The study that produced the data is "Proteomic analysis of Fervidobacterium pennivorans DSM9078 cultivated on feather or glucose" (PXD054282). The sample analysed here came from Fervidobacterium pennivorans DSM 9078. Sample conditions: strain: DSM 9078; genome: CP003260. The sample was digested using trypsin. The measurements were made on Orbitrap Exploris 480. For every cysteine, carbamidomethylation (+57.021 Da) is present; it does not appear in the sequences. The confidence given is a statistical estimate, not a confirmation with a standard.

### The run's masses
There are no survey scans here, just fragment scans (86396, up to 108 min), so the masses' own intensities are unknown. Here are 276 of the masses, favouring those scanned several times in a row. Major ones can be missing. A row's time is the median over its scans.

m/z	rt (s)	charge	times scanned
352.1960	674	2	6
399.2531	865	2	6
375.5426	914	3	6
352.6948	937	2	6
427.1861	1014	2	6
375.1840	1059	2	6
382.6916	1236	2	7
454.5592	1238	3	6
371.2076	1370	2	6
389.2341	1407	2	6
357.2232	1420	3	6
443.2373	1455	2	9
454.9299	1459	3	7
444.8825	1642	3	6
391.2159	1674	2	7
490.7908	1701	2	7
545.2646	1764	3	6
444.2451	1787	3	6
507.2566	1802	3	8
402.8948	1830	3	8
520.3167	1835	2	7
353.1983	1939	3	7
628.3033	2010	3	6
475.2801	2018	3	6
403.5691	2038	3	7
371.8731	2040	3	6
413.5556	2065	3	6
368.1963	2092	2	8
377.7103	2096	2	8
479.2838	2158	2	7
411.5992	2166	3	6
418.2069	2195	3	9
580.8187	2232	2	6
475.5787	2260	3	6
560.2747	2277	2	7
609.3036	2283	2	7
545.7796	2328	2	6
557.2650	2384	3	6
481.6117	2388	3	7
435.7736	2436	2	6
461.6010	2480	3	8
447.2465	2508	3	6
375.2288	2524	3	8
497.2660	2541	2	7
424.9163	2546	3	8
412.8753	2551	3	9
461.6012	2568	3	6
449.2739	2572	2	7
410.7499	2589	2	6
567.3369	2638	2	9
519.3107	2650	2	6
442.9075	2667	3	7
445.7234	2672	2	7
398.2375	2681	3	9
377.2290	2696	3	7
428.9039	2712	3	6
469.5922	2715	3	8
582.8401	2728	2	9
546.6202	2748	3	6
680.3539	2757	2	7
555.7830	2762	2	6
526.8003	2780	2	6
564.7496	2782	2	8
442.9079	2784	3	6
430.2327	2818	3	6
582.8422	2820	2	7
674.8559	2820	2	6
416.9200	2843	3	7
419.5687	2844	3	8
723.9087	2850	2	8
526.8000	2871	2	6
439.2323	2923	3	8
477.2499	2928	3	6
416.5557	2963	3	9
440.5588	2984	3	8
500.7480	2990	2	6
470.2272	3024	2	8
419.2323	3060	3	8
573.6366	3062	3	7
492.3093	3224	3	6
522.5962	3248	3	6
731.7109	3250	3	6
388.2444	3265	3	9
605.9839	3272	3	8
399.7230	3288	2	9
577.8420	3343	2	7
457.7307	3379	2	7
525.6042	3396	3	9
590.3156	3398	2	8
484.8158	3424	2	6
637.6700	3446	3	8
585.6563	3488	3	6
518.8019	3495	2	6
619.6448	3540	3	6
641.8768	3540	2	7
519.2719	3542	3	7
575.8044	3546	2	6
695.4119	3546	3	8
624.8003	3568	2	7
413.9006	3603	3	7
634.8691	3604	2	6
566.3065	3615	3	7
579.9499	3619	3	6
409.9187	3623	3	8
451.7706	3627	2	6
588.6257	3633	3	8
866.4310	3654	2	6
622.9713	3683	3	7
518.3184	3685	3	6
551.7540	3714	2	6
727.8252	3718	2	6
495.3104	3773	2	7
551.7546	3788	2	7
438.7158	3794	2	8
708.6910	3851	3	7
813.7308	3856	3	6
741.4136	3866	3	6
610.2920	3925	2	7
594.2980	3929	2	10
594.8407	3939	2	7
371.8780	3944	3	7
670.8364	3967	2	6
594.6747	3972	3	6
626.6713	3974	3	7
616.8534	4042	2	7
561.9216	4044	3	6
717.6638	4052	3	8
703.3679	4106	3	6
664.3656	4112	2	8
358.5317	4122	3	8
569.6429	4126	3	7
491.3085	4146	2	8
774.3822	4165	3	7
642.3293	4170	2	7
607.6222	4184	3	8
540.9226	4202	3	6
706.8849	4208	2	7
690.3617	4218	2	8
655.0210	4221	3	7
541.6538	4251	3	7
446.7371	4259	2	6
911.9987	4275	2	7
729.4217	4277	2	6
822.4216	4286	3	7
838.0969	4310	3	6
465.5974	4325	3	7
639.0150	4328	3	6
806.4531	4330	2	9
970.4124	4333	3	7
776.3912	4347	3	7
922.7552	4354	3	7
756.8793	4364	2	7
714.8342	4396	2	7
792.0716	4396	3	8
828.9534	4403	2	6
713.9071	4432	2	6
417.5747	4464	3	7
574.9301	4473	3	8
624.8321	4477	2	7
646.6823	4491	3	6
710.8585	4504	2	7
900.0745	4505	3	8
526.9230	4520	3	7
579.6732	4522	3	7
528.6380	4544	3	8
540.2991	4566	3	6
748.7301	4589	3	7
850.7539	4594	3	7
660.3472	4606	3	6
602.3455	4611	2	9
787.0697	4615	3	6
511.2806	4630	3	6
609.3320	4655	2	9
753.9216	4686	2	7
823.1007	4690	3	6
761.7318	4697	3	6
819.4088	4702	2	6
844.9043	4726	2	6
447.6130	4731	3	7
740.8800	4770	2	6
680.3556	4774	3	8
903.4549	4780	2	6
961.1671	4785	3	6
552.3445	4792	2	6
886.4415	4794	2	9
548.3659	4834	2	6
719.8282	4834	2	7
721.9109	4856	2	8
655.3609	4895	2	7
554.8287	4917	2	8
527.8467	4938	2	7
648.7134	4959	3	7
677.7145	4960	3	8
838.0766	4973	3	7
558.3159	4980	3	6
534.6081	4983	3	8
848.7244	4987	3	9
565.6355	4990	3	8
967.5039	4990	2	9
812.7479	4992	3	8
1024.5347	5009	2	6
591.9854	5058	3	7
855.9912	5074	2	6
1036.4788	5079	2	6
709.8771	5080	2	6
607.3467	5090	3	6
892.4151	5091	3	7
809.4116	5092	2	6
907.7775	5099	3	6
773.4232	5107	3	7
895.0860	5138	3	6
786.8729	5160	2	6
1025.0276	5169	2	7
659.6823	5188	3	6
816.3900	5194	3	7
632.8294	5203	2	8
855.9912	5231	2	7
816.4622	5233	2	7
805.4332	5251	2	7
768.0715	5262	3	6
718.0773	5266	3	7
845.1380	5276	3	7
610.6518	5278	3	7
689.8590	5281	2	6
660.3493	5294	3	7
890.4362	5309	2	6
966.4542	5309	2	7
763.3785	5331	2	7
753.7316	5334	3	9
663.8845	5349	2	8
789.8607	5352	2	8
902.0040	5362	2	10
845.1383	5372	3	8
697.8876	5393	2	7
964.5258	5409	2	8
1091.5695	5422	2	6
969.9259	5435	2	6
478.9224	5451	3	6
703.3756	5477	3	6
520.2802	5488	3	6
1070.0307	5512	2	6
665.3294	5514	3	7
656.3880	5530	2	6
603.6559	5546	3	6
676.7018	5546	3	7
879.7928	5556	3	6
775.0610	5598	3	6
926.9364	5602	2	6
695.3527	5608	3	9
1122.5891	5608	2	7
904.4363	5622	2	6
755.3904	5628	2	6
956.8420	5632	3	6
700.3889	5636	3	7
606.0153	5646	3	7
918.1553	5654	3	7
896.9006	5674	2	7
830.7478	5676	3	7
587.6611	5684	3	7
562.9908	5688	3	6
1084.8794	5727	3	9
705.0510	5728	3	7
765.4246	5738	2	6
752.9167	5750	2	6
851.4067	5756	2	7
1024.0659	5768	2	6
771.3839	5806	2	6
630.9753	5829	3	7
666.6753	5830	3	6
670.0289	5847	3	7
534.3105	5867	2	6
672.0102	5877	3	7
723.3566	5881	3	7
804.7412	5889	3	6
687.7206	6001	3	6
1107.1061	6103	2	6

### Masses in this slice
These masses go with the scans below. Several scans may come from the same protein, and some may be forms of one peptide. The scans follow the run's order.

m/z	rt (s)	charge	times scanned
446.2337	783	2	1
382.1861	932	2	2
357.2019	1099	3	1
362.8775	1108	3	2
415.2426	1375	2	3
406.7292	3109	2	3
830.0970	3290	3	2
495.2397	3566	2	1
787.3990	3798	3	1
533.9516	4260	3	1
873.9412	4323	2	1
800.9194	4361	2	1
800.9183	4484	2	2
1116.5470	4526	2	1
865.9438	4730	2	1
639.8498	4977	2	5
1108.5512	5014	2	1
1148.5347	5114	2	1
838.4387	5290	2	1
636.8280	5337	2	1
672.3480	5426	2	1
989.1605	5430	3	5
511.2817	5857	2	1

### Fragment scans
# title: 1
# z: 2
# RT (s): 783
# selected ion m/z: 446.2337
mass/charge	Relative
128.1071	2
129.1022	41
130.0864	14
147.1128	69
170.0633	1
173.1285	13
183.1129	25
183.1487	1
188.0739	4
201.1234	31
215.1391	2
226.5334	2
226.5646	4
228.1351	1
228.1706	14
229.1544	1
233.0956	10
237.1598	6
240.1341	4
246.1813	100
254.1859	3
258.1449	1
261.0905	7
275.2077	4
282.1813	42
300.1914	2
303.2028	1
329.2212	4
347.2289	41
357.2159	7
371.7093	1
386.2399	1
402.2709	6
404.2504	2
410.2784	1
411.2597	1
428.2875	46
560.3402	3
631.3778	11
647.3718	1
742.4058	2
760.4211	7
Interpretation: MEAGVEKK
Confidence: high
Explained peaks: y1 147.11, y1-H2O 129.10, y1-NH3 130.09, y6 631.38, a2 233.10, b2 261.09, int. VEK 357.22, y7 760.42, y2 275.21, y5 560.34, y7-H2O 742.41, y3 404.25, y3-H2O 386.24, int. AGV 228.14, y7-H2O++ 371.71

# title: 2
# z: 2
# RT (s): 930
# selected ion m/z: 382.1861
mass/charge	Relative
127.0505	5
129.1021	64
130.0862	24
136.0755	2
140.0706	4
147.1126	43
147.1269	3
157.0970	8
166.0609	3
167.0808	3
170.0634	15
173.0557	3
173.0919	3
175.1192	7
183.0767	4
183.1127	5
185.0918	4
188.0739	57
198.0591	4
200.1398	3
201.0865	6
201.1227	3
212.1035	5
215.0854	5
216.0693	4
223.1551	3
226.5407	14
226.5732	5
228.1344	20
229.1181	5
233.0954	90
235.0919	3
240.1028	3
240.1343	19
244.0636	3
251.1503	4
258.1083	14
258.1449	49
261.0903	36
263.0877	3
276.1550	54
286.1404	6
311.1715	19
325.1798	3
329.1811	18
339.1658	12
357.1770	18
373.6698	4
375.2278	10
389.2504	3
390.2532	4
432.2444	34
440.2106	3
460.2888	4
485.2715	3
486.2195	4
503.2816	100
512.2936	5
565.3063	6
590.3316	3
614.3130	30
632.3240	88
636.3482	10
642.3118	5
Relative to scan 1, this peptide measures about 128.10 Da lighter. Recurring here: scan 1's b2 and y1. Shifted by that mass: that scan's y3 to 276.16 (y2 here), y5 to 432.24 (y4 here), y6 to 503.28 (y5 here), y7 to 632.32 (y6 here).
Interpretation: MEAGVEK
Confidence: very high
Explained peaks: y5 503.28, a2 233.10, y6 632.32, y1-H2O 129.10, y2 276.16, y2-H2O 258.14, y1 147.11, b2 261.09, y4 432.24, y6-H2O 614.31, y1-NH3 130.09, int. AGV 228.13, int. EAGV 357.18, int. EAG 258.11, int. GV 157.10, int. GVE 286.14, int. EA 201.09, int. VE 229.12, precursor-NH3++ 373.67, int. EA-H2O 183.08, int. VE-CO 201.12, int. EA-CO 173.09, y5-H2O 485.27

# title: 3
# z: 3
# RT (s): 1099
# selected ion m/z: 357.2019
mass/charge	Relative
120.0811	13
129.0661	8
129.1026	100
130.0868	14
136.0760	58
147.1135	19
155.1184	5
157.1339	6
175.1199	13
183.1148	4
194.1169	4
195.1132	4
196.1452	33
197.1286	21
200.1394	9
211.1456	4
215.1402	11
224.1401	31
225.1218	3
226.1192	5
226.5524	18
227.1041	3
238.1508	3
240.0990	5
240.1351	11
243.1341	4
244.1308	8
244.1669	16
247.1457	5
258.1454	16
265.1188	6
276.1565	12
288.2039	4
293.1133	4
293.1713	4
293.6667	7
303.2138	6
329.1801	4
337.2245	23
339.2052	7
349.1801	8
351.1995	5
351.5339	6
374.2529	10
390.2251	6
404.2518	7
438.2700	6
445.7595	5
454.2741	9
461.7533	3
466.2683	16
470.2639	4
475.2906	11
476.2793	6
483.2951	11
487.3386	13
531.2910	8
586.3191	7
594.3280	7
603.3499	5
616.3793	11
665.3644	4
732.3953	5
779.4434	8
Interpretation: [Gln->pyro-Glu]-QLLEQAKEK
Confidence: very high
Explained peaks: y1-H2O 129.10, a2 197.13, y1 147.11, y2-H2O 258.15, y1-NH3 130.09, y2 276.16, y4 475.29, y5-NH3++ 293.67, y3 404.25, y5-NH3 586.32, precursor-H2O+++ isotope 351.53, y5 603.35, precursor-H2O+++ 351.20, y6 732.40, y5-H2O++ 293.17, y3-NH3++ 194.12, y4++ 238.15, b2 225.12

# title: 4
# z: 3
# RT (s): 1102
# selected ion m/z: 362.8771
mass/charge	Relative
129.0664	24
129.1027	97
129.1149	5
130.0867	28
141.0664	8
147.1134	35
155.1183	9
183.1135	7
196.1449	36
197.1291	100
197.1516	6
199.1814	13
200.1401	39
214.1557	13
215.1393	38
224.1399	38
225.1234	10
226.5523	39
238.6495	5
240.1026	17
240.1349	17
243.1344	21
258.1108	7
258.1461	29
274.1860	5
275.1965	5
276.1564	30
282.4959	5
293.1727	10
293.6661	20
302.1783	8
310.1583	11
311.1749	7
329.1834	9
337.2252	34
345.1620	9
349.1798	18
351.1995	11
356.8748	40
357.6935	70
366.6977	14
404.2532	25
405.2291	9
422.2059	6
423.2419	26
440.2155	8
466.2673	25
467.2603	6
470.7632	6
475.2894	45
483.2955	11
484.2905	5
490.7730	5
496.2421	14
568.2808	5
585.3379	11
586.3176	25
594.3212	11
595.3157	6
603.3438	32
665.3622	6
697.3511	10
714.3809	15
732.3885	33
Against scan 3, the neutral mass is about 17.03 Da heavier. The peaks in common include scan 3's y1, y2, y3, y4, y5 and y6.
Interpretation: QLLEQAKEK
Confidence: very high
Explained peaks: y1-H2O 129.10, y6-H2O++ 357.69, y4 475.29, precursor-H2O+++ 356.87, int. AK 200.14, int. LE-CO 215.14, b2-H2O 224.14, y1 147.11, b3-H2O 337.23, y6 732.39, y5 603.34, y2 276.16, y2-H2O 258.15, y1-NH3 130.09, y7++ 423.24, b4-H2O 466.27, y5-NH3 586.32, y3 404.25, int. LE 243.13, y5-NH3++ 293.67, y6-H2O 714.38, y6++ 366.70, a2 214.16, b5-H2O 594.32, y5-H2O 585.34, y5-H2O++ 293.17, b2-NH3 225.12, int. AKE 329.18, y5++ 302.18, int. EQ 258.11, int. AKE-H2O 311.17, b8++ 470.76, b5-NH3 595.32, b6-H2O 665.36, y7+++ 282.50

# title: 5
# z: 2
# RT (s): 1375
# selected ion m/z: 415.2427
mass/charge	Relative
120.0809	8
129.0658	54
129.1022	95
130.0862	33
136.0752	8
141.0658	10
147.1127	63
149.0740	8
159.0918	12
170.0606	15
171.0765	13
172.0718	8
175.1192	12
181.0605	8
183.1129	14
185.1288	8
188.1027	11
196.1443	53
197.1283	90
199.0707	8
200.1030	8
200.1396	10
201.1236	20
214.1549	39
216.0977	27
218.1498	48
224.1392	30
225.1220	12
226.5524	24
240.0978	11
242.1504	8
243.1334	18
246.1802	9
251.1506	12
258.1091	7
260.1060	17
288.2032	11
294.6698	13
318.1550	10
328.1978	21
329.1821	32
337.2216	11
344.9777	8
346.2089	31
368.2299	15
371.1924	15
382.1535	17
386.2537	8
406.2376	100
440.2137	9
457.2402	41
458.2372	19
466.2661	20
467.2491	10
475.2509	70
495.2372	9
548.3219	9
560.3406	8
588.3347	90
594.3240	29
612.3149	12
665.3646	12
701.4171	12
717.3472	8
Relative to scan 4, this peptide measures about 257.14 Da lighter. The peaks in common include that scan's y1. Shifted by that mass, divided by the ion's charge: scan 4's y4 to 218.15 (y2 here), y5 to 346.21 (y3 here), y6 to 475.25 (y4 here), y7++ to 294.67 (y5++ here).
Interpretation: QLLEQAK
Confidence: very high
Explained peaks: precursor-H2O++ 406.24, y1-H2O 129.10, y5 588.33, y4 475.25, y1 147.11, y2 218.15, y4-H2O 457.24, a2 214.15, y1-NH3 130.09, y3-NH3 329.18, y3 346.21, b2-H2O 224.14, b5-H2O 594.32, y3-H2O 328.20, b4-H2O 466.27, y2-NH3 201.12, int. LE 243.13, int. LEQ 371.19, y5++ 294.67, b2-NH3 225.12, b6-H2O 665.36, y6 701.42, int. EQ-H2O 240.10, b3-H2O 337.22, b4-NH3 467.25, y2-H2O 200.14, b2 242.15, int. QA 200.10, int. EQ 258.11

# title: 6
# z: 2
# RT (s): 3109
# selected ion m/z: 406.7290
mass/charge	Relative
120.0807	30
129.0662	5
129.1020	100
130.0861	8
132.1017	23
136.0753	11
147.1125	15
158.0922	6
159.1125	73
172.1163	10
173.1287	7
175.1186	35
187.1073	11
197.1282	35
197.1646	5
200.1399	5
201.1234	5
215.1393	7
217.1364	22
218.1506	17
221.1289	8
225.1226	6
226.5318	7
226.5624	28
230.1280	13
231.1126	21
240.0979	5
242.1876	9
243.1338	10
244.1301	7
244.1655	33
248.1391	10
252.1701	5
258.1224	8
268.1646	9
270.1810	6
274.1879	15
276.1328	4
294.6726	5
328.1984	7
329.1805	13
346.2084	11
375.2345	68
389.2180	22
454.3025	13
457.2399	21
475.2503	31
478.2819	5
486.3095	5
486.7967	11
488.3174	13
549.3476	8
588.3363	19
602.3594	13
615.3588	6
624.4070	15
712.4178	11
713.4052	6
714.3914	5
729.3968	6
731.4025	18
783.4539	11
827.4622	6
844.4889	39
Compared with scan 5, this peptide measures about 17.03 Da lighter. Recurring here: scan 5's y1, y2, y3, y4, y5 and y5++. Shifted by that mass: that scan's b2 to 225.12.
Interpretation: [Gln->pyro-Glu]-QLLEQAK
Confidence: very high
Explained peaks: y1-H2O 129.10, a2 197.13, y4 475.25, y4-H2O 457.24, y5 588.34, y2 218.15, y1 147.11, y3-NH3 329.18, y3 346.21, y1-NH3 130.09, y3-H2O 328.20, b2 225.12, y5++ 294.67, y2-NH3 201.12, y2-H2O 200.14
Looks chimeric with: MLKLENITVR (3+), giving y1 175.12, y2 274.19, y3 375.23, b4 486.31, y4 488.32, y5 602.36, b6 729.40, y6 731.40, y7 844.49

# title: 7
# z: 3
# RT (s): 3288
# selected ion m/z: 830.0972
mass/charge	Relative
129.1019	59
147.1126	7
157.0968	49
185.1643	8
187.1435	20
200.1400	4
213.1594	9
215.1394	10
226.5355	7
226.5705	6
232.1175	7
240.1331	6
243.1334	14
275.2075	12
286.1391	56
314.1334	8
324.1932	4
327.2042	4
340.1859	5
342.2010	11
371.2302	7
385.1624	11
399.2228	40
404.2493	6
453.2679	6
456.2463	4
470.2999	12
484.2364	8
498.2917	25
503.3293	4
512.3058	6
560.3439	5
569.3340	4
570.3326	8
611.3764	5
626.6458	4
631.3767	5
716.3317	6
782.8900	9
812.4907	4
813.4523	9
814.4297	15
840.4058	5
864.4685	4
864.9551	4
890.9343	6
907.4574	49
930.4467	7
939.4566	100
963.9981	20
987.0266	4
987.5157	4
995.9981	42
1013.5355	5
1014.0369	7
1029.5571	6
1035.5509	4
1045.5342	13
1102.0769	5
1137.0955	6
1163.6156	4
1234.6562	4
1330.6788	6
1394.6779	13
Against scan 1, this peptide measures about 1596.82 Da heavier. The peaks in common include that scan's y1, y2, y3, y5 and y6.
Interpretation: GVELVIPTDAVCAQKM[Oxidation]EAGVEKK
Confidence: very high
Explained peaks: y17++ 939.46, a2 129.10, b3 286.14, b2 157.10, y8 907.46, y18++ 996.00, b4 399.22, b5 498.29, y18-CH4SO++ 964.00, int. EL 243.13, y12 1394.68, y19++ 1045.53, a5 470.30, y2 275.21, int. VEL 342.20, int. EL-CO 215.14, int. LV 213.16, y14++ 782.89, int. LV-CO 185.16, int. PTDAV 484.24, int. PTD 314.13, y17-H2O++ 930.45, y19-CH4SO++ isotope 1014.04, a4 371.23, y1 147.11, y16++ 890.93, y12-CH4SO 1330.68, y3 404.25, y19-CH4SO++ 1013.54, y6 631.38, b6 611.38, y15++ 840.41, y5 560.34, y20++ 1102.08, int. VEL-H2O 324.19, y9 1035.55, y10 1163.62

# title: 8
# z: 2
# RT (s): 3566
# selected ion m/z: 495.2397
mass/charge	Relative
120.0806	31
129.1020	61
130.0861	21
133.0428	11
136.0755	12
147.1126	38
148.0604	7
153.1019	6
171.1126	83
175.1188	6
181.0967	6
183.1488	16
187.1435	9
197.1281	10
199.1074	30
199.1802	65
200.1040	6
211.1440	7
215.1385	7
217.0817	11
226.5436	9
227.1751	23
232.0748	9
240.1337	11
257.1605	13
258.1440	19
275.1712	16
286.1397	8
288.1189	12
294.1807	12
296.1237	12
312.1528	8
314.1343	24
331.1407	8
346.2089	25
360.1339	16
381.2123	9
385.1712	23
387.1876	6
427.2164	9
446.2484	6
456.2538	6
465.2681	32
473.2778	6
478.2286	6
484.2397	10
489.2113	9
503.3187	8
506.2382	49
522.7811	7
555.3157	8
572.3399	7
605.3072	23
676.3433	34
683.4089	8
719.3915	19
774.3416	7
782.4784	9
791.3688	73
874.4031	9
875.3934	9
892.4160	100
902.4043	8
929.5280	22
Interpretation: PTDAVCAQK
Confidence: very high
Explained peaks: y8 892.42, a2 171.11, y7 791.37, y1-H2O 129.10, y4 506.24, y1 147.11, y6 676.34, b2 199.11, y3 346.21, b3 314.13, y5 605.31, b4 385.17, y1-NH3 130.09, y2-NH3 258.14, y2 275.17, int. CAQ 360.13, y2-H2O 257.16, b3-H2O 296.12, int. TDA 288.12, int. TD 217.08, immonium C(cam) 133.04, b5 484.24, y8-NH3 875.39, y4-NH3 489.21, int. CA 232.07, y8-H2O 874.40, a3 286.14, int. AVC 331.14, y7-NH3 774.34, int. AQ 200.10, b2-H2O 181.10, y7-H2O++ 387.19

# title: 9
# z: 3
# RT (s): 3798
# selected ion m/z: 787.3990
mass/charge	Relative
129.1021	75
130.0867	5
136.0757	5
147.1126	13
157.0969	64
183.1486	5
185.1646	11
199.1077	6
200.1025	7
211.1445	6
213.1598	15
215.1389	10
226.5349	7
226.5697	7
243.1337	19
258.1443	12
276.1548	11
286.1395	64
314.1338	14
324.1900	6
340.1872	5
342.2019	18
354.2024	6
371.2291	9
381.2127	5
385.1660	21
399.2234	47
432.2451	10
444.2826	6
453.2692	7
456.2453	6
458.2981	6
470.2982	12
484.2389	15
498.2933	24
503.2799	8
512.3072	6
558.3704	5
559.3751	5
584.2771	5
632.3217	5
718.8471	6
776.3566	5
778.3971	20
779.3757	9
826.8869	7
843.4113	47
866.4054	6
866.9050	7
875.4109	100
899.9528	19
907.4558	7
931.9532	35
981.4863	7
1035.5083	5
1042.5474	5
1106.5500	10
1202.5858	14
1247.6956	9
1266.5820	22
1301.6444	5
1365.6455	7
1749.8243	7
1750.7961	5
Compared with scan 7, the neutral mass is about 128.09 Da lighter. Recurring here: scan 7's b2, b3, b4, b5 and y1. Shifted by that mass: that scan's y3 to 276.15 (y2 here), y5 to 432.25 (y4 here), y6 to 503.28 (y5 here), y9 to 907.46 (y8 here), y10 to 1035.51 (y9 here).
Interpretation: GVELVIPTDAVCAQKM[Oxidation]EAGVEK
Confidence: very high
Explained peaks: y16++ 875.41, a2 129.10, b2 157.10, b3 286.14, y16-CH4SO++ 843.41, b4 399.22, y17++ 931.95, b5 498.29, y11 1266.58, y17-CH4SO++ 899.95, int. EL 243.13, int. VEL 342.20, int. PTDAV 484.24, int. LV 213.16, int. PTD 314.13, y11-CH4SO 1202.59, y1 147.11, a5 470.30, a3 258.14, y2 276.15, int. LV-CO 185.16, int. EL-CO 215.14, y4 432.25, y10 1106.55, a4 371.23, y5 503.28, y16-NH3++ 866.91, y8 907.46, int. AQ 200.10, y12 1365.65, y16 1749.82, y18++ 981.49, y15++ 826.89, int. PT 199.11, y16-H2O++ 866.41, int. IP 211.14, int. VEL-H2O 324.19, y13++ 718.85, y1-NH3 130.09, y6 632.32, y9 1035.51, y14++ 776.36, y10-CH4SO 1042.55, y12-CH4SO 1301.64, int. IP-CO 183.15, b4-H2O 381.21

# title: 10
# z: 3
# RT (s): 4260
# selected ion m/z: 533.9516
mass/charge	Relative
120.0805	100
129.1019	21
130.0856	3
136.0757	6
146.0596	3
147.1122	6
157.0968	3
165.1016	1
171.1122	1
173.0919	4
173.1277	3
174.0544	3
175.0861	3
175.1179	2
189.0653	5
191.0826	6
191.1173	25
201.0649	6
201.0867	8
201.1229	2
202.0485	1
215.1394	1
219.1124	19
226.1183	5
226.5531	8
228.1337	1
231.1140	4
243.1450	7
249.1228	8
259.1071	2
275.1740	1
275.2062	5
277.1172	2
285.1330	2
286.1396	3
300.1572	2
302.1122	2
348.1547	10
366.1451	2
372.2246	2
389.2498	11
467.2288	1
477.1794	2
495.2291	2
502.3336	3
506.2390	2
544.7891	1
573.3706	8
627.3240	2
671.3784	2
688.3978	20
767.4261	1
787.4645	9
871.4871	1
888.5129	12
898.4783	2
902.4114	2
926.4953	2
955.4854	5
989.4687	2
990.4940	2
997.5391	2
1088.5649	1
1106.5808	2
Relative to scan 8, this peptide measures about 610.37 Da heavier. Recurring here: that scan's y1, y2 and y4.
Interpretation: GVELVIPTDAVCAQK
Confidence: high
Explained peaks: a2 129.10, y1 147.11, b3 286.14, b2 157.10, y1-NH3 130.09, y9 989.47, y4 506.24, y2 275.17

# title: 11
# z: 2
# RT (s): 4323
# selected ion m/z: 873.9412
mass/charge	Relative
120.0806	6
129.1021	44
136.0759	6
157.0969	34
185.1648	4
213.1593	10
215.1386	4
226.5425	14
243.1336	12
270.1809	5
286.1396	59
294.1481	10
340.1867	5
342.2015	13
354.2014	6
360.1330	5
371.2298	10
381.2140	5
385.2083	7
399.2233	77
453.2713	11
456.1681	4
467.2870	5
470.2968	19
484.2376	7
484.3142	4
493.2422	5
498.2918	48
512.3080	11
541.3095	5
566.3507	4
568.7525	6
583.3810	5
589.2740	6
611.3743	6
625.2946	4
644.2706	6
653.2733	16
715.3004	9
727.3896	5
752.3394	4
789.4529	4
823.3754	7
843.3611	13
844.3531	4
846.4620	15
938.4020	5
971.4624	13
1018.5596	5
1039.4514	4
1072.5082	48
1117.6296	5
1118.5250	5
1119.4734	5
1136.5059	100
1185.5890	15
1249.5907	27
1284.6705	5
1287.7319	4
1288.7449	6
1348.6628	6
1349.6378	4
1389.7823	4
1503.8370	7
Against scan 9, this peptide measures about 613.31 Da lighter. Recurring here: scan 9's b2, b3, b4 and b5. Shifted by that mass: scan 9's y8 to 294.15 (y2 here), y10 to 493.24 (y4 here), y11 to 653.27 (y5 here), y12 to 752.34 (y6 here), y16 to 1136.51 (y10 here).
Interpretation: GVELVIPTDAVCAQKM[Oxidation]
Confidence: very high
Explained peaks: y10 1136.51, b4 399.22, b3 286.14, y10-CH4SO 1072.51, b5 498.29, a2 129.10, b2 157.10, y11 1249.59, a5 470.30, y5 653.27, y11-CH4SO 1185.59, int. VEL 342.20, int. EL 243.13, a4 371.23, int. LV 213.16, y2 294.15, int. PTDAV 484.24, y7 823.38, y10++ 568.75, b6 611.37, y12 1348.66, y5-CH4SO 589.27, int. PTDAVC 644.27, a6 583.38, y4 493.24, b4-H2O 381.21, int. CAQ 360.13, y8 938.40, y10-NH3 1119.47, y6 752.34, int. LV-CO 185.16, int. EL-CO 215.14, y9 1039.45, y11++ 625.29

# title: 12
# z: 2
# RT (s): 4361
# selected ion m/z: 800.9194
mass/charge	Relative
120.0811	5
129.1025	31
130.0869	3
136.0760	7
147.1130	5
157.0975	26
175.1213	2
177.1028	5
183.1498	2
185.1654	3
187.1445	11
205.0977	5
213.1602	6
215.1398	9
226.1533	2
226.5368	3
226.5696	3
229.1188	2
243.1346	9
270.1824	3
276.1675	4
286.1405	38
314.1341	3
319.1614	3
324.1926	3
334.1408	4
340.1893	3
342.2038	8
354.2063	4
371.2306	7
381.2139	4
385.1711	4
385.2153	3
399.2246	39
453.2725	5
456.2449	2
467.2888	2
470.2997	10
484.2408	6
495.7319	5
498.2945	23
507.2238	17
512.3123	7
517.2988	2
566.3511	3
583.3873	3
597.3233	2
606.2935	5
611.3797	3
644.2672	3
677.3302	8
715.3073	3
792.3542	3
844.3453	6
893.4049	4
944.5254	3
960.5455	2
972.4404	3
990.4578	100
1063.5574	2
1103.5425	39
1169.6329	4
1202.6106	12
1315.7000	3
Against scan 10, this peptide measures about 0.99 Da heavier. The peaks in common include that scan's b2, b3 and y1. Moved by the same mass: that scan's y4 to 507.22, y9 to 990.46.
Interpretation: GVELVIPTDAVCAQ[Deamidated]K
Confidence: very high
Explained peaks: y9 990.46, y10 1103.54, b4 399.22, b3 286.14, a2 129.10, b2 157.10, b5 498.29, y4 507.22, y11 1202.61, a5 470.30, int. EL-CO 215.14, int. EL 243.13, y6 677.33, int. VEL 342.20, a4 371.23, int. LV 213.16, int. PTDAV 484.24, y5 606.29, y9++ 495.73, y1 147.11, int. PTDA 385.17, b4-H2O 381.21, y8 893.40, int. LV-CO 185.17, y7 792.35, y9-H2O 972.44, y12 1315.70, int. PTD 314.13, int. VEL-H2O 324.19, b6 611.38, y1-NH3 130.09, int. VE 229.12

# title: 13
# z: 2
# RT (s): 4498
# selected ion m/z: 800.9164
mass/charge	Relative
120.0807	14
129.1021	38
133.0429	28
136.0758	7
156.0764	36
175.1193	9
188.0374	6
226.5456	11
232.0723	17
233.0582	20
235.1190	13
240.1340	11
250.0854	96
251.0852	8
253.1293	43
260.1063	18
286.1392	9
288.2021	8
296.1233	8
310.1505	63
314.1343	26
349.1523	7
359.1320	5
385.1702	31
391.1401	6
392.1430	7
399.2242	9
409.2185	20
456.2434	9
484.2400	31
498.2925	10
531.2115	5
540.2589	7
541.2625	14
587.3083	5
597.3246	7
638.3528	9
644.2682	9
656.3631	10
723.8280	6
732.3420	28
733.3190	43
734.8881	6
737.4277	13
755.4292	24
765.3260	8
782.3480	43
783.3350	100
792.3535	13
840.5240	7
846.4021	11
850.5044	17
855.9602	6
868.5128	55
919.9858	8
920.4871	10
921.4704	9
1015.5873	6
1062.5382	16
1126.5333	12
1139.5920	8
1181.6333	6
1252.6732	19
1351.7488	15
Interpretation: EKGVELVIPTDAVCA
Confidence: high
Explained peaks: y2 250.09, b8 868.51, y7 733.32, int. PTDA 385.17, int. PTDAV 484.24, immonium C(cam) 133.04, int. PTD 314.13, b7 755.43, b12 1252.67, b8-H2O 850.50, b13 1351.75, b7-H2O 737.43, y8 846.40, b2-H2O 240.13, b6 656.36, int. GVEL 399.22, int. GVE 286.14, b6-H2O 638.35, int. PTDAVC 644.27, int. PTD-H2O 296.12, y3 349.15, a8 840.52, b11 1181.63

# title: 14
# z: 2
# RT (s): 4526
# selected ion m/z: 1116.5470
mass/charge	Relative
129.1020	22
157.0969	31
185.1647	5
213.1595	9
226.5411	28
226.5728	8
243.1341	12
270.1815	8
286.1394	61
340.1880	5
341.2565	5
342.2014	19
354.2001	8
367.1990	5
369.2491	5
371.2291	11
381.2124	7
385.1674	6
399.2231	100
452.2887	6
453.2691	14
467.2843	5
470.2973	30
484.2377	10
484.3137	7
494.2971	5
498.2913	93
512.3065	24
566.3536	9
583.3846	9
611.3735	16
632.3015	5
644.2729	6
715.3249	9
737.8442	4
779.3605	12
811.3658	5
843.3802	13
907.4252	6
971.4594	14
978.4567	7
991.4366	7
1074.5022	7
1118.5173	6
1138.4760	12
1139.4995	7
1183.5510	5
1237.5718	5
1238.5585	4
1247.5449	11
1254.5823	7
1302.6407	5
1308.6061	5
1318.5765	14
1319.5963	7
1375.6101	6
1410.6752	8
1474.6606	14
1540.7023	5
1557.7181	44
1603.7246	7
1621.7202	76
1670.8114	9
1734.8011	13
Against scan 9, this peptide measures about 128.10 Da lighter. The peaks in common include scan 9's b2, b3, b4 and b5. Shifted by that mass: that scan's y8 to 779.36 (y7 here), y9 to 907.43 (y8 here), y10 to 978.46 (y9 here), y11 to 1138.48 (y10 here), y16 to 1621.72 (y15 here).
Interpretation: GVELVIPTDAVCAQKM[Oxidation]EAGVE
Confidence: very high
Explained peaks: b4 399.22, b5 498.29, y15 1621.72, b3 286.14, y15-CH4SO 1557.72, b2 157.10, a5 470.30, a2 129.10, int. VEL 342.20, b6 611.37, y16 1734.80, int. EL 243.13, y7 779.36, y10 1138.48, a4 371.23, int. PTDAV 484.24, int. LV 213.16, y16-CH4SO 1670.81, a6 583.38, y9 978.46, b4-H2O 381.21, y8 907.43, int. PTDAVC 644.27, y15++ 811.37, int. LV-CO 185.16

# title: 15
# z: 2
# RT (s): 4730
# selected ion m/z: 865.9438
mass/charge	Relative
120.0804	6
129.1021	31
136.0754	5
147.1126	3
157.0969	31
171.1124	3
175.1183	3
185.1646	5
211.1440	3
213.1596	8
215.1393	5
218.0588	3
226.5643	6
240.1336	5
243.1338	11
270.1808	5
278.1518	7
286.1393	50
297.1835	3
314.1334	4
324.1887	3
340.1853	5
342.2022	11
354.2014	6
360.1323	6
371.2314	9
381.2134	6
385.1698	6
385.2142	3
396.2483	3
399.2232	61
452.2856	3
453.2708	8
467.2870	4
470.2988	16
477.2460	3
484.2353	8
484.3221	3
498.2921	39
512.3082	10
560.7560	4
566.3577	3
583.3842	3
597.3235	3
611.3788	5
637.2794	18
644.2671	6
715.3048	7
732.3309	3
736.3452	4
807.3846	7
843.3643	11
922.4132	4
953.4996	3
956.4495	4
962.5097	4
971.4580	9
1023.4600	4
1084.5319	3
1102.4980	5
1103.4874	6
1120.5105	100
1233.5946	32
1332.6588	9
Relative to scan 11, this peptide measures about 15.99 Da lighter. Recurring here: scan 11's b2, b3, b4, b5 and b6. Moved by the same mass: that scan's y2 to 278.15, y4 to 477.25, y5 to 637.28, y6 to 736.35, y7 to 807.38.
Interpretation: GVELVIPTDAVCAQKM
Confidence: very high
Explained peaks: y10 1120.51, b4 399.22, b3 286.14, b5 498.29, y11 1233.59, b2 157.10, a2 129.10, y5 637.28, a5 470.30, int. VEL 342.20, int. EL 243.13, y12 1332.66, a4 371.23, int. LV 213.16, y2 278.15, y7 807.38, int. PTDAVC 644.27, int. CAQ 360.13, int. PTDA 385.17, b4-H2O 381.21, y10-NH3 1103.49, y10-H2O 1102.50, int. LV-CO 185.16, b6 611.38, int. EL-CO 215.14, y6 736.35, y10++ 560.76, y8 922.41, y9 1023.46, int. PTD 314.13, a6 583.38, y4 477.25, int. VEL-H2O 324.19, int. IP 211.14, int. AV 171.11

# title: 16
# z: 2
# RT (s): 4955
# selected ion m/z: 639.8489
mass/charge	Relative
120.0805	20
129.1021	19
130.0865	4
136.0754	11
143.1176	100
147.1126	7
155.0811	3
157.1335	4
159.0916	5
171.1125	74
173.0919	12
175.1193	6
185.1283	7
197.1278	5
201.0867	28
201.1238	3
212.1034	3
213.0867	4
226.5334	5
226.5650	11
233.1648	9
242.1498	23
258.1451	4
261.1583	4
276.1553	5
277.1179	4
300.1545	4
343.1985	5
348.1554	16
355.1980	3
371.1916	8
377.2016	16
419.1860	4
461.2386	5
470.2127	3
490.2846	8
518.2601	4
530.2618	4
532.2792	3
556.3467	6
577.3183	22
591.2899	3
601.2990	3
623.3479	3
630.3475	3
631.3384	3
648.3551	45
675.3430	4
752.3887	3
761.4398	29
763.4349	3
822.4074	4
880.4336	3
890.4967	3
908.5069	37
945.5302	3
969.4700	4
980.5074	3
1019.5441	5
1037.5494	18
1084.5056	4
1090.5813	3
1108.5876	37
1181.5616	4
Interpretation: AVAEFIASLTEK
Confidence: very high
Explained peaks: a2 143.12, b2 171.11, y6 648.36, y10 1108.59, y8 908.51, y7 761.44, int. AE 201.09, b3 242.15, y5 577.32, immonium F 120.08, y1-H2O 129.10, y9 1037.55, int. AEF 348.16, y3 377.20, int. AE-CO 173.09, int. FI-CO 233.16, b4 371.19, y4 490.28, y1 147.11, int. IA 185.13, int. AEFI 461.24, y2 276.16, y9-H2O 1019.54, a4 343.20, int. VAE 300.15, int. FI 261.16, y1-NH3 130.09, int. EF 277.12, b5 518.26, int. IA-CO 157.13, y2-H2O 258.15, int. SL 201.12, y6-H2O 630.35, y8-H2O 890.50, b6 631.34, y10-H2O 1090.58

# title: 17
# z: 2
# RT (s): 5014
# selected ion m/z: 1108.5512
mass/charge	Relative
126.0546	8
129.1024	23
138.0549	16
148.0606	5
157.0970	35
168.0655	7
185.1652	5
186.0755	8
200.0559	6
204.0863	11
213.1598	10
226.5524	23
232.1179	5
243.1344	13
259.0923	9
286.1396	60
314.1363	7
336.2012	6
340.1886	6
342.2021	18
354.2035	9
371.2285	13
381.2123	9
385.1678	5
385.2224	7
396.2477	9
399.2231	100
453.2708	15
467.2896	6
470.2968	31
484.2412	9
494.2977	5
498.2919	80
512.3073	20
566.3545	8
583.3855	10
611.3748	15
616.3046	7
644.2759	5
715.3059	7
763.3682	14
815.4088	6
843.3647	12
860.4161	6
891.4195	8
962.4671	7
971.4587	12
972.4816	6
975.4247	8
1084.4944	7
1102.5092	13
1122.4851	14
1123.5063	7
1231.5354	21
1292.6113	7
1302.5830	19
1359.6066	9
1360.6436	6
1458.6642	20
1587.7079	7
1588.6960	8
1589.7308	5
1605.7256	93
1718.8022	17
Compared with scan 14, this peptide measures about 15.99 Da lighter. The peaks in common include scan 14's b2, b3, b4, b5 and b6. Shifted by that mass: scan 14's y7 to 763.37, y8 to 891.42, y9 to 962.47, y10 to 1122.49, y15 to 1605.73.
Interpretation: GVELVIPTDAVCAQKMEAGVE
Confidence: very high
Explained peaks: b4 399.22, y15 1605.73, b5 498.29, b3 286.14, b2 157.10, a5 470.30, a2 129.10, int. VEL 342.20, y16 1718.80, b6 611.37, y7 763.37, y10 1122.49, int. EL 243.13, a4 371.23, int. LV 213.16, int. PTDAV 484.24, b4-H2O 381.21, y8 891.42, y15-NH3 1588.70, y9 962.47, y15-H2O 1587.71, int. PTD 314.14, y12 1292.61, int. LV-CO 185.17, y1 148.06

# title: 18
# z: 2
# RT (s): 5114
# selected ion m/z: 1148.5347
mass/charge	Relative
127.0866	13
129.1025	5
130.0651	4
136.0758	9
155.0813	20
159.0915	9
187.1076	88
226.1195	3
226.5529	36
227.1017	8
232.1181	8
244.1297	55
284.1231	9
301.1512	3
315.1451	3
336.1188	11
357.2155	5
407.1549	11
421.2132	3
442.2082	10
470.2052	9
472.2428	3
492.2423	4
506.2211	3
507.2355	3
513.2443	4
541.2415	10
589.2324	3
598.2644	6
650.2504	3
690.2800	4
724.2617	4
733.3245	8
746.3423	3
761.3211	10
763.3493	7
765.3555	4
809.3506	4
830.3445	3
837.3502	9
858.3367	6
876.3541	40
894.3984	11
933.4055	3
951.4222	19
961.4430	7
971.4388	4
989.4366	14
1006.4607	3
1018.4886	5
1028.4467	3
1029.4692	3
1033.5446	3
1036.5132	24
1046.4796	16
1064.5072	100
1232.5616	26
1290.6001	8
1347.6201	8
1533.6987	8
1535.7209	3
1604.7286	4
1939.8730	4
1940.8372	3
Interpretation: KVFTCEEGIPEGWAGYDIGPA
Confidence: very high
Explained peaks: b9 1064.51, y2 187.11, y3 244.13, y12 1232.56, a9 1036.51, int. GP 155.08, b8 951.42, b9-H2O 1046.48, int. GP-CO 127.09, int. GYD 336.12, int. AGYD 407.15, b7 894.40, int. PEGWA 541.24, int. PEG 284.12, int. PEGW 470.21, immonium W 159.09, immonium Y 136.08, int. PE 227.10, b13 1533.70, b12 1347.62, b11 1290.60, b17-H2O++ 961.44, y8 763.35, int. PEGWAG 598.26, y4 357.22, b6 765.36, b14 1604.73, b17 1939.87, int. GWA 315.15, y5 472.24, y10 1006.46, y3-H2O 226.12, b8-H2O 933.41

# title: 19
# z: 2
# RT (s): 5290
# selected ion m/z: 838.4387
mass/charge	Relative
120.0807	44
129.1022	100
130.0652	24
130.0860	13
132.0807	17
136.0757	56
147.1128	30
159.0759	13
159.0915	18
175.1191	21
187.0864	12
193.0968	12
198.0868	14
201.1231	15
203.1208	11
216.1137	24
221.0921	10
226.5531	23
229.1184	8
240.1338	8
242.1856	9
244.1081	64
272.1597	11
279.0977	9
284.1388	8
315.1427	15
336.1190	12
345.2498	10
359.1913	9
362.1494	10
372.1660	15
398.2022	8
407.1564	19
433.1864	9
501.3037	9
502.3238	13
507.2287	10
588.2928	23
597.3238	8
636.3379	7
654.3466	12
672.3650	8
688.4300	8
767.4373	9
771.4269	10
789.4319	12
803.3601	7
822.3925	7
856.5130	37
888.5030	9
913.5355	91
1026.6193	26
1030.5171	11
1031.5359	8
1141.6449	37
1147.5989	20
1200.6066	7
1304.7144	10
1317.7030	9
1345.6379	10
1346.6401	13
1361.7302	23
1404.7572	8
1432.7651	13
Interpretation: GWAGYDIGPASVELIK
Confidence: very high
Explained peaks: y1-H2O 129.10, y9 913.54, b2 244.11, immonium Y 136.08, y11 1141.64, y8 856.51, y1 147.11, y10 1026.62, a2 216.11, y13 1361.73, int. AGYD 407.16, immonium W 159.09, b3 315.14, int. DI-CO 201.12, b4 372.17, y14 1432.77, y1-NH3 130.09, y4 502.32, int. AS 159.08, int. GY-CO 193.10, int. GYD 336.12, int. GY 221.09, y12 1304.71, int. YD 279.10, y2-H2O 242.19, int. PASVEL 597.32, y13-H2O++ 672.37, int. DI 229.12, y6 688.43

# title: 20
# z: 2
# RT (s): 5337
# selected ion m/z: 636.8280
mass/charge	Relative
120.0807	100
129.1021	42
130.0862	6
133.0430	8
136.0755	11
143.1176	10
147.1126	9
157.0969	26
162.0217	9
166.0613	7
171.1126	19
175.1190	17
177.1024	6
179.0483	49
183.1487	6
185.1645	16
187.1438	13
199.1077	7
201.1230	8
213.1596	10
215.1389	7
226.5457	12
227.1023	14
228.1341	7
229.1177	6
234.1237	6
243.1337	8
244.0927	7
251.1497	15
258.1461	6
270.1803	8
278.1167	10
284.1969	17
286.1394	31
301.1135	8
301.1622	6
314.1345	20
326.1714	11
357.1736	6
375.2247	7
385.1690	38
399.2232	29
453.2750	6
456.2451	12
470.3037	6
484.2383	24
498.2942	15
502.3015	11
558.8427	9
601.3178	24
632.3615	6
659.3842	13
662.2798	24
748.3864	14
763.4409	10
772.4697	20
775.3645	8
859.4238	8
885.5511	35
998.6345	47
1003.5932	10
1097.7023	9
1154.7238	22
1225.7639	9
Compared with scan 10, the neutral mass is about 327.19 Da lighter. Recurring here: scan 10's b2 and b3. Shifted by that mass: that scan's y4 to 179.05 (y1 here), y9 to 662.28 (y6 here).
Interpretation: GVELVIPTDAVC
Confidence: very high
Explained peaks: y1 179.05, a2 129.10, int. PTDA 385.17, b3 286.14, b4 399.22, b2 157.10, int. PTDAV 484.24, y6 662.28, int. PTD 314.13, b5 498.29, y2 278.12, immonium C(cam) 133.04, y7 775.36, a3 258.15

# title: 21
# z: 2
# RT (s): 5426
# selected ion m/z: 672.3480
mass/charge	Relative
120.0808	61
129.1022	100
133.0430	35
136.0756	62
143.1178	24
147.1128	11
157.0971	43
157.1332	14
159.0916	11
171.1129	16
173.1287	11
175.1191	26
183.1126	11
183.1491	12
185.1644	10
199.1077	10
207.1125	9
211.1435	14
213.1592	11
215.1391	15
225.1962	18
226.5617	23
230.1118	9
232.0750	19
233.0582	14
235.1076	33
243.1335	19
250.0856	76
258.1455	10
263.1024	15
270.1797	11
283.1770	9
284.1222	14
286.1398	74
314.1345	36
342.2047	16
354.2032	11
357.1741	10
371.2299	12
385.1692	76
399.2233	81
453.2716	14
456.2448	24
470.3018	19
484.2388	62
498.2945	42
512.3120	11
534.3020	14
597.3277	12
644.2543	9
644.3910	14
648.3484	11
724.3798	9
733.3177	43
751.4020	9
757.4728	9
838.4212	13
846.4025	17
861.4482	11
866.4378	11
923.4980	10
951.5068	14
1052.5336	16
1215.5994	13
Compared with scan 20, this peptide measures about 71.04 Da heavier. Recurring here: scan 20's b2, b3, b4 and b5. Shifted by that mass: scan 20's y1 to 250.09 (y2 here), y6 to 733.32 (y7 here), y7 to 846.40 (y8 here).
Interpretation: GVELVIPTDAVCA
Confidence: very high
Explained peaks: a2 129.10, b4 399.22, int. PTDA 385.17, y2 250.09, b3 286.14, int. PTDAV 484.24, y7 733.32, b2 157.10, b5 498.29, int. PTD 314.13, immonium C(cam) 133.04, y2-H2O 232.08, y8 846.40, int. VEL 342.20, a4 371.23, a3 258.15

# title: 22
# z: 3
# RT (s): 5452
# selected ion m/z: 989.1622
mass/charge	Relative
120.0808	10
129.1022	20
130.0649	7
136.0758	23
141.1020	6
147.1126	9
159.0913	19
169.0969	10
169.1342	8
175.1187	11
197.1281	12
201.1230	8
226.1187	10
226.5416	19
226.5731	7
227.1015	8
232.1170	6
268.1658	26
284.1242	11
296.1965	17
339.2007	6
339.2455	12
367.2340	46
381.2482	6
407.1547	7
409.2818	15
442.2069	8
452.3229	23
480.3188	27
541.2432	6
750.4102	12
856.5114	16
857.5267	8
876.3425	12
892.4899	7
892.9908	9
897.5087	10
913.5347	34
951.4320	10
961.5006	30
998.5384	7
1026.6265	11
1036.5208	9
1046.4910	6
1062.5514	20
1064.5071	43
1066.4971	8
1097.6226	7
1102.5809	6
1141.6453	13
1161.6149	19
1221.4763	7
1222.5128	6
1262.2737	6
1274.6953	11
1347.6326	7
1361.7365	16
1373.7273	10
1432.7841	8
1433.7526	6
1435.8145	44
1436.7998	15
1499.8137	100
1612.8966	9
Against scan 18, the neutral mass is about 669.41 Da heavier. Shared peaks include scan 18's b8, b9 and b12. Moved by the same mass: scan 18's y2 to 856.51 (y8 here), y3 to 913.53 (y9 here), y4 to 1026.63 (y10 here), y5 to 1141.65 (y11 here), y8 to 1432.78 (y14 here).
Interpretation: KVFTCEEGIPEGWAGYDIGPASVELIK
Confidence: high
Explained peaks: b9 1064.51, y9 913.53, immonium Y 136.08, y1-H2O 129.10, immonium W 159.09, y8 856.51, y13 1361.74, y11 1141.65, y10 1026.63, int. PEG 284.12, immonium F 120.08, int. GPA 226.12, b8 951.43, y1 147.11, y20++ 1036.52, y14 1432.78, b12 1347.63, int. AGYD 407.15, int. PEGWA 541.24, int. IGPA 339.20, b9-H2O 1046.49
Looks chimeric with: APVVLPQIVTPELTNM[Oxidation]LK (2+), giving b2 169.10, b3 268.17, b4 367.23, b5 480.32, y8 961.50, y9 1062.55, y10 1161.61, y11 1274.70, y13 1499.81, y14 1612.90

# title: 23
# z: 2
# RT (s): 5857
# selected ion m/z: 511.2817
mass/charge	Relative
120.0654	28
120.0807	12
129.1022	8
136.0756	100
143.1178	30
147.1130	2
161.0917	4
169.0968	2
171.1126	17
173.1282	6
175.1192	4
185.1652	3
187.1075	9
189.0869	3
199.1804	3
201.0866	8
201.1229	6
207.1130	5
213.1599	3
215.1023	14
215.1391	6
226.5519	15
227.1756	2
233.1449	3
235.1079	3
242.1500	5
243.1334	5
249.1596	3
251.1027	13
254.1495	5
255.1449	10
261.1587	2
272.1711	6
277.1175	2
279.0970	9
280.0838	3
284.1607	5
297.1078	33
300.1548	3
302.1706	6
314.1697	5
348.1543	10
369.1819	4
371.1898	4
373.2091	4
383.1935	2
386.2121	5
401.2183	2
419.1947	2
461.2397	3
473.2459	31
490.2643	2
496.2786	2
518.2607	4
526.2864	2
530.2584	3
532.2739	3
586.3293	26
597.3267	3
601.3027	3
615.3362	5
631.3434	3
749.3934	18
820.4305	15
Against scan 16, this peptide measures about 257.13 Da lighter. Recurring here: scan 16's b2, b3, b4, b5 and b6. Shifted by that mass: that scan's y3 to 120.07 (y1 here).
Interpretation: AVAEFIASLT
Confidence: very high
Explained peaks: a2 143.12, y1 120.07, b2 171.11, immonium F 120.08, int. AEF 348.15, y2-H2O 215.14, y3-H2O 302.17, b3 242.15, b5 518.26, y4-H2O 373.21, b4 371.19, int. VAE 300.15, int. AEFI 461.24, b6 631.34, a5 490.26

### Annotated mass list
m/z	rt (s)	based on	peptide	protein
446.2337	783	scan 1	MEAGVEKK	pgk
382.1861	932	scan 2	MEAGVEK	pgk
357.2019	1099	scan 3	[Gln->pyro-Glu]-QLLEQAKEK	pgk
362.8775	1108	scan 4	QLLEQAKEK	pgk
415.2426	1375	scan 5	QLLEQAK	pgk
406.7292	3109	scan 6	[Gln->pyro-Glu]-QLLEQAK	pgk
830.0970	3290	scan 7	GVELVIPTDAVCAQKM[Oxidation]EAGVEKK	pgk
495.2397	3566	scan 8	PTDAVCAQK	pgk
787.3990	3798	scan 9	GVELVIPTDAVCAQKM[Oxidation]EAGVEK	pgk
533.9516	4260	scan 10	GVELVIPTDAVCAQK	pgk
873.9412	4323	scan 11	GVELVIPTDAVCAQKM[Oxidation]	pgk
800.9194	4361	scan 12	GVELVIPTDAVCAQ[Deamidated]K	pgk
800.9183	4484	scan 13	EKGVELVIPTDAVCA	pgk
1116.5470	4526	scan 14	GVELVIPTDAVCAQKM[Oxidation]EAGVE	pgk
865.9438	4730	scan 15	GVELVIPTDAVCAQKM	pgk
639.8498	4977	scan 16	AVAEFIASLTEK	pgk
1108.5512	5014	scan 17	GVELVIPTDAVCAQKMEAGVE	pgk
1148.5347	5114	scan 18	KVFTCEEGIPEGWAGYDIGPA	pgk
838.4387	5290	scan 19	GWAGYDIGPASVELIK	pgk
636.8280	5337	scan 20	GVELVIPTDAVC	pgk
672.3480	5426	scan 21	GVELVIPTDAVCA	pgk
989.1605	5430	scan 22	KVFTCEEGIPEGWAGYDIGPASVELIK	pgk
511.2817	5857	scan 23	AVAEFIASLT	pgk

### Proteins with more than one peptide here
- Scans 1, 2, 3, 4, 5, 6, 7, 8, 9, 10, 11, 12, 13, 14, 15, 16, 17, 18, 19, 20, 21, 22 and 23: 18 peptides of Phosphoglycerate kinase (pgk, H9UA74). These scans cover residues 248-305 and 334-345 of its 399 residues.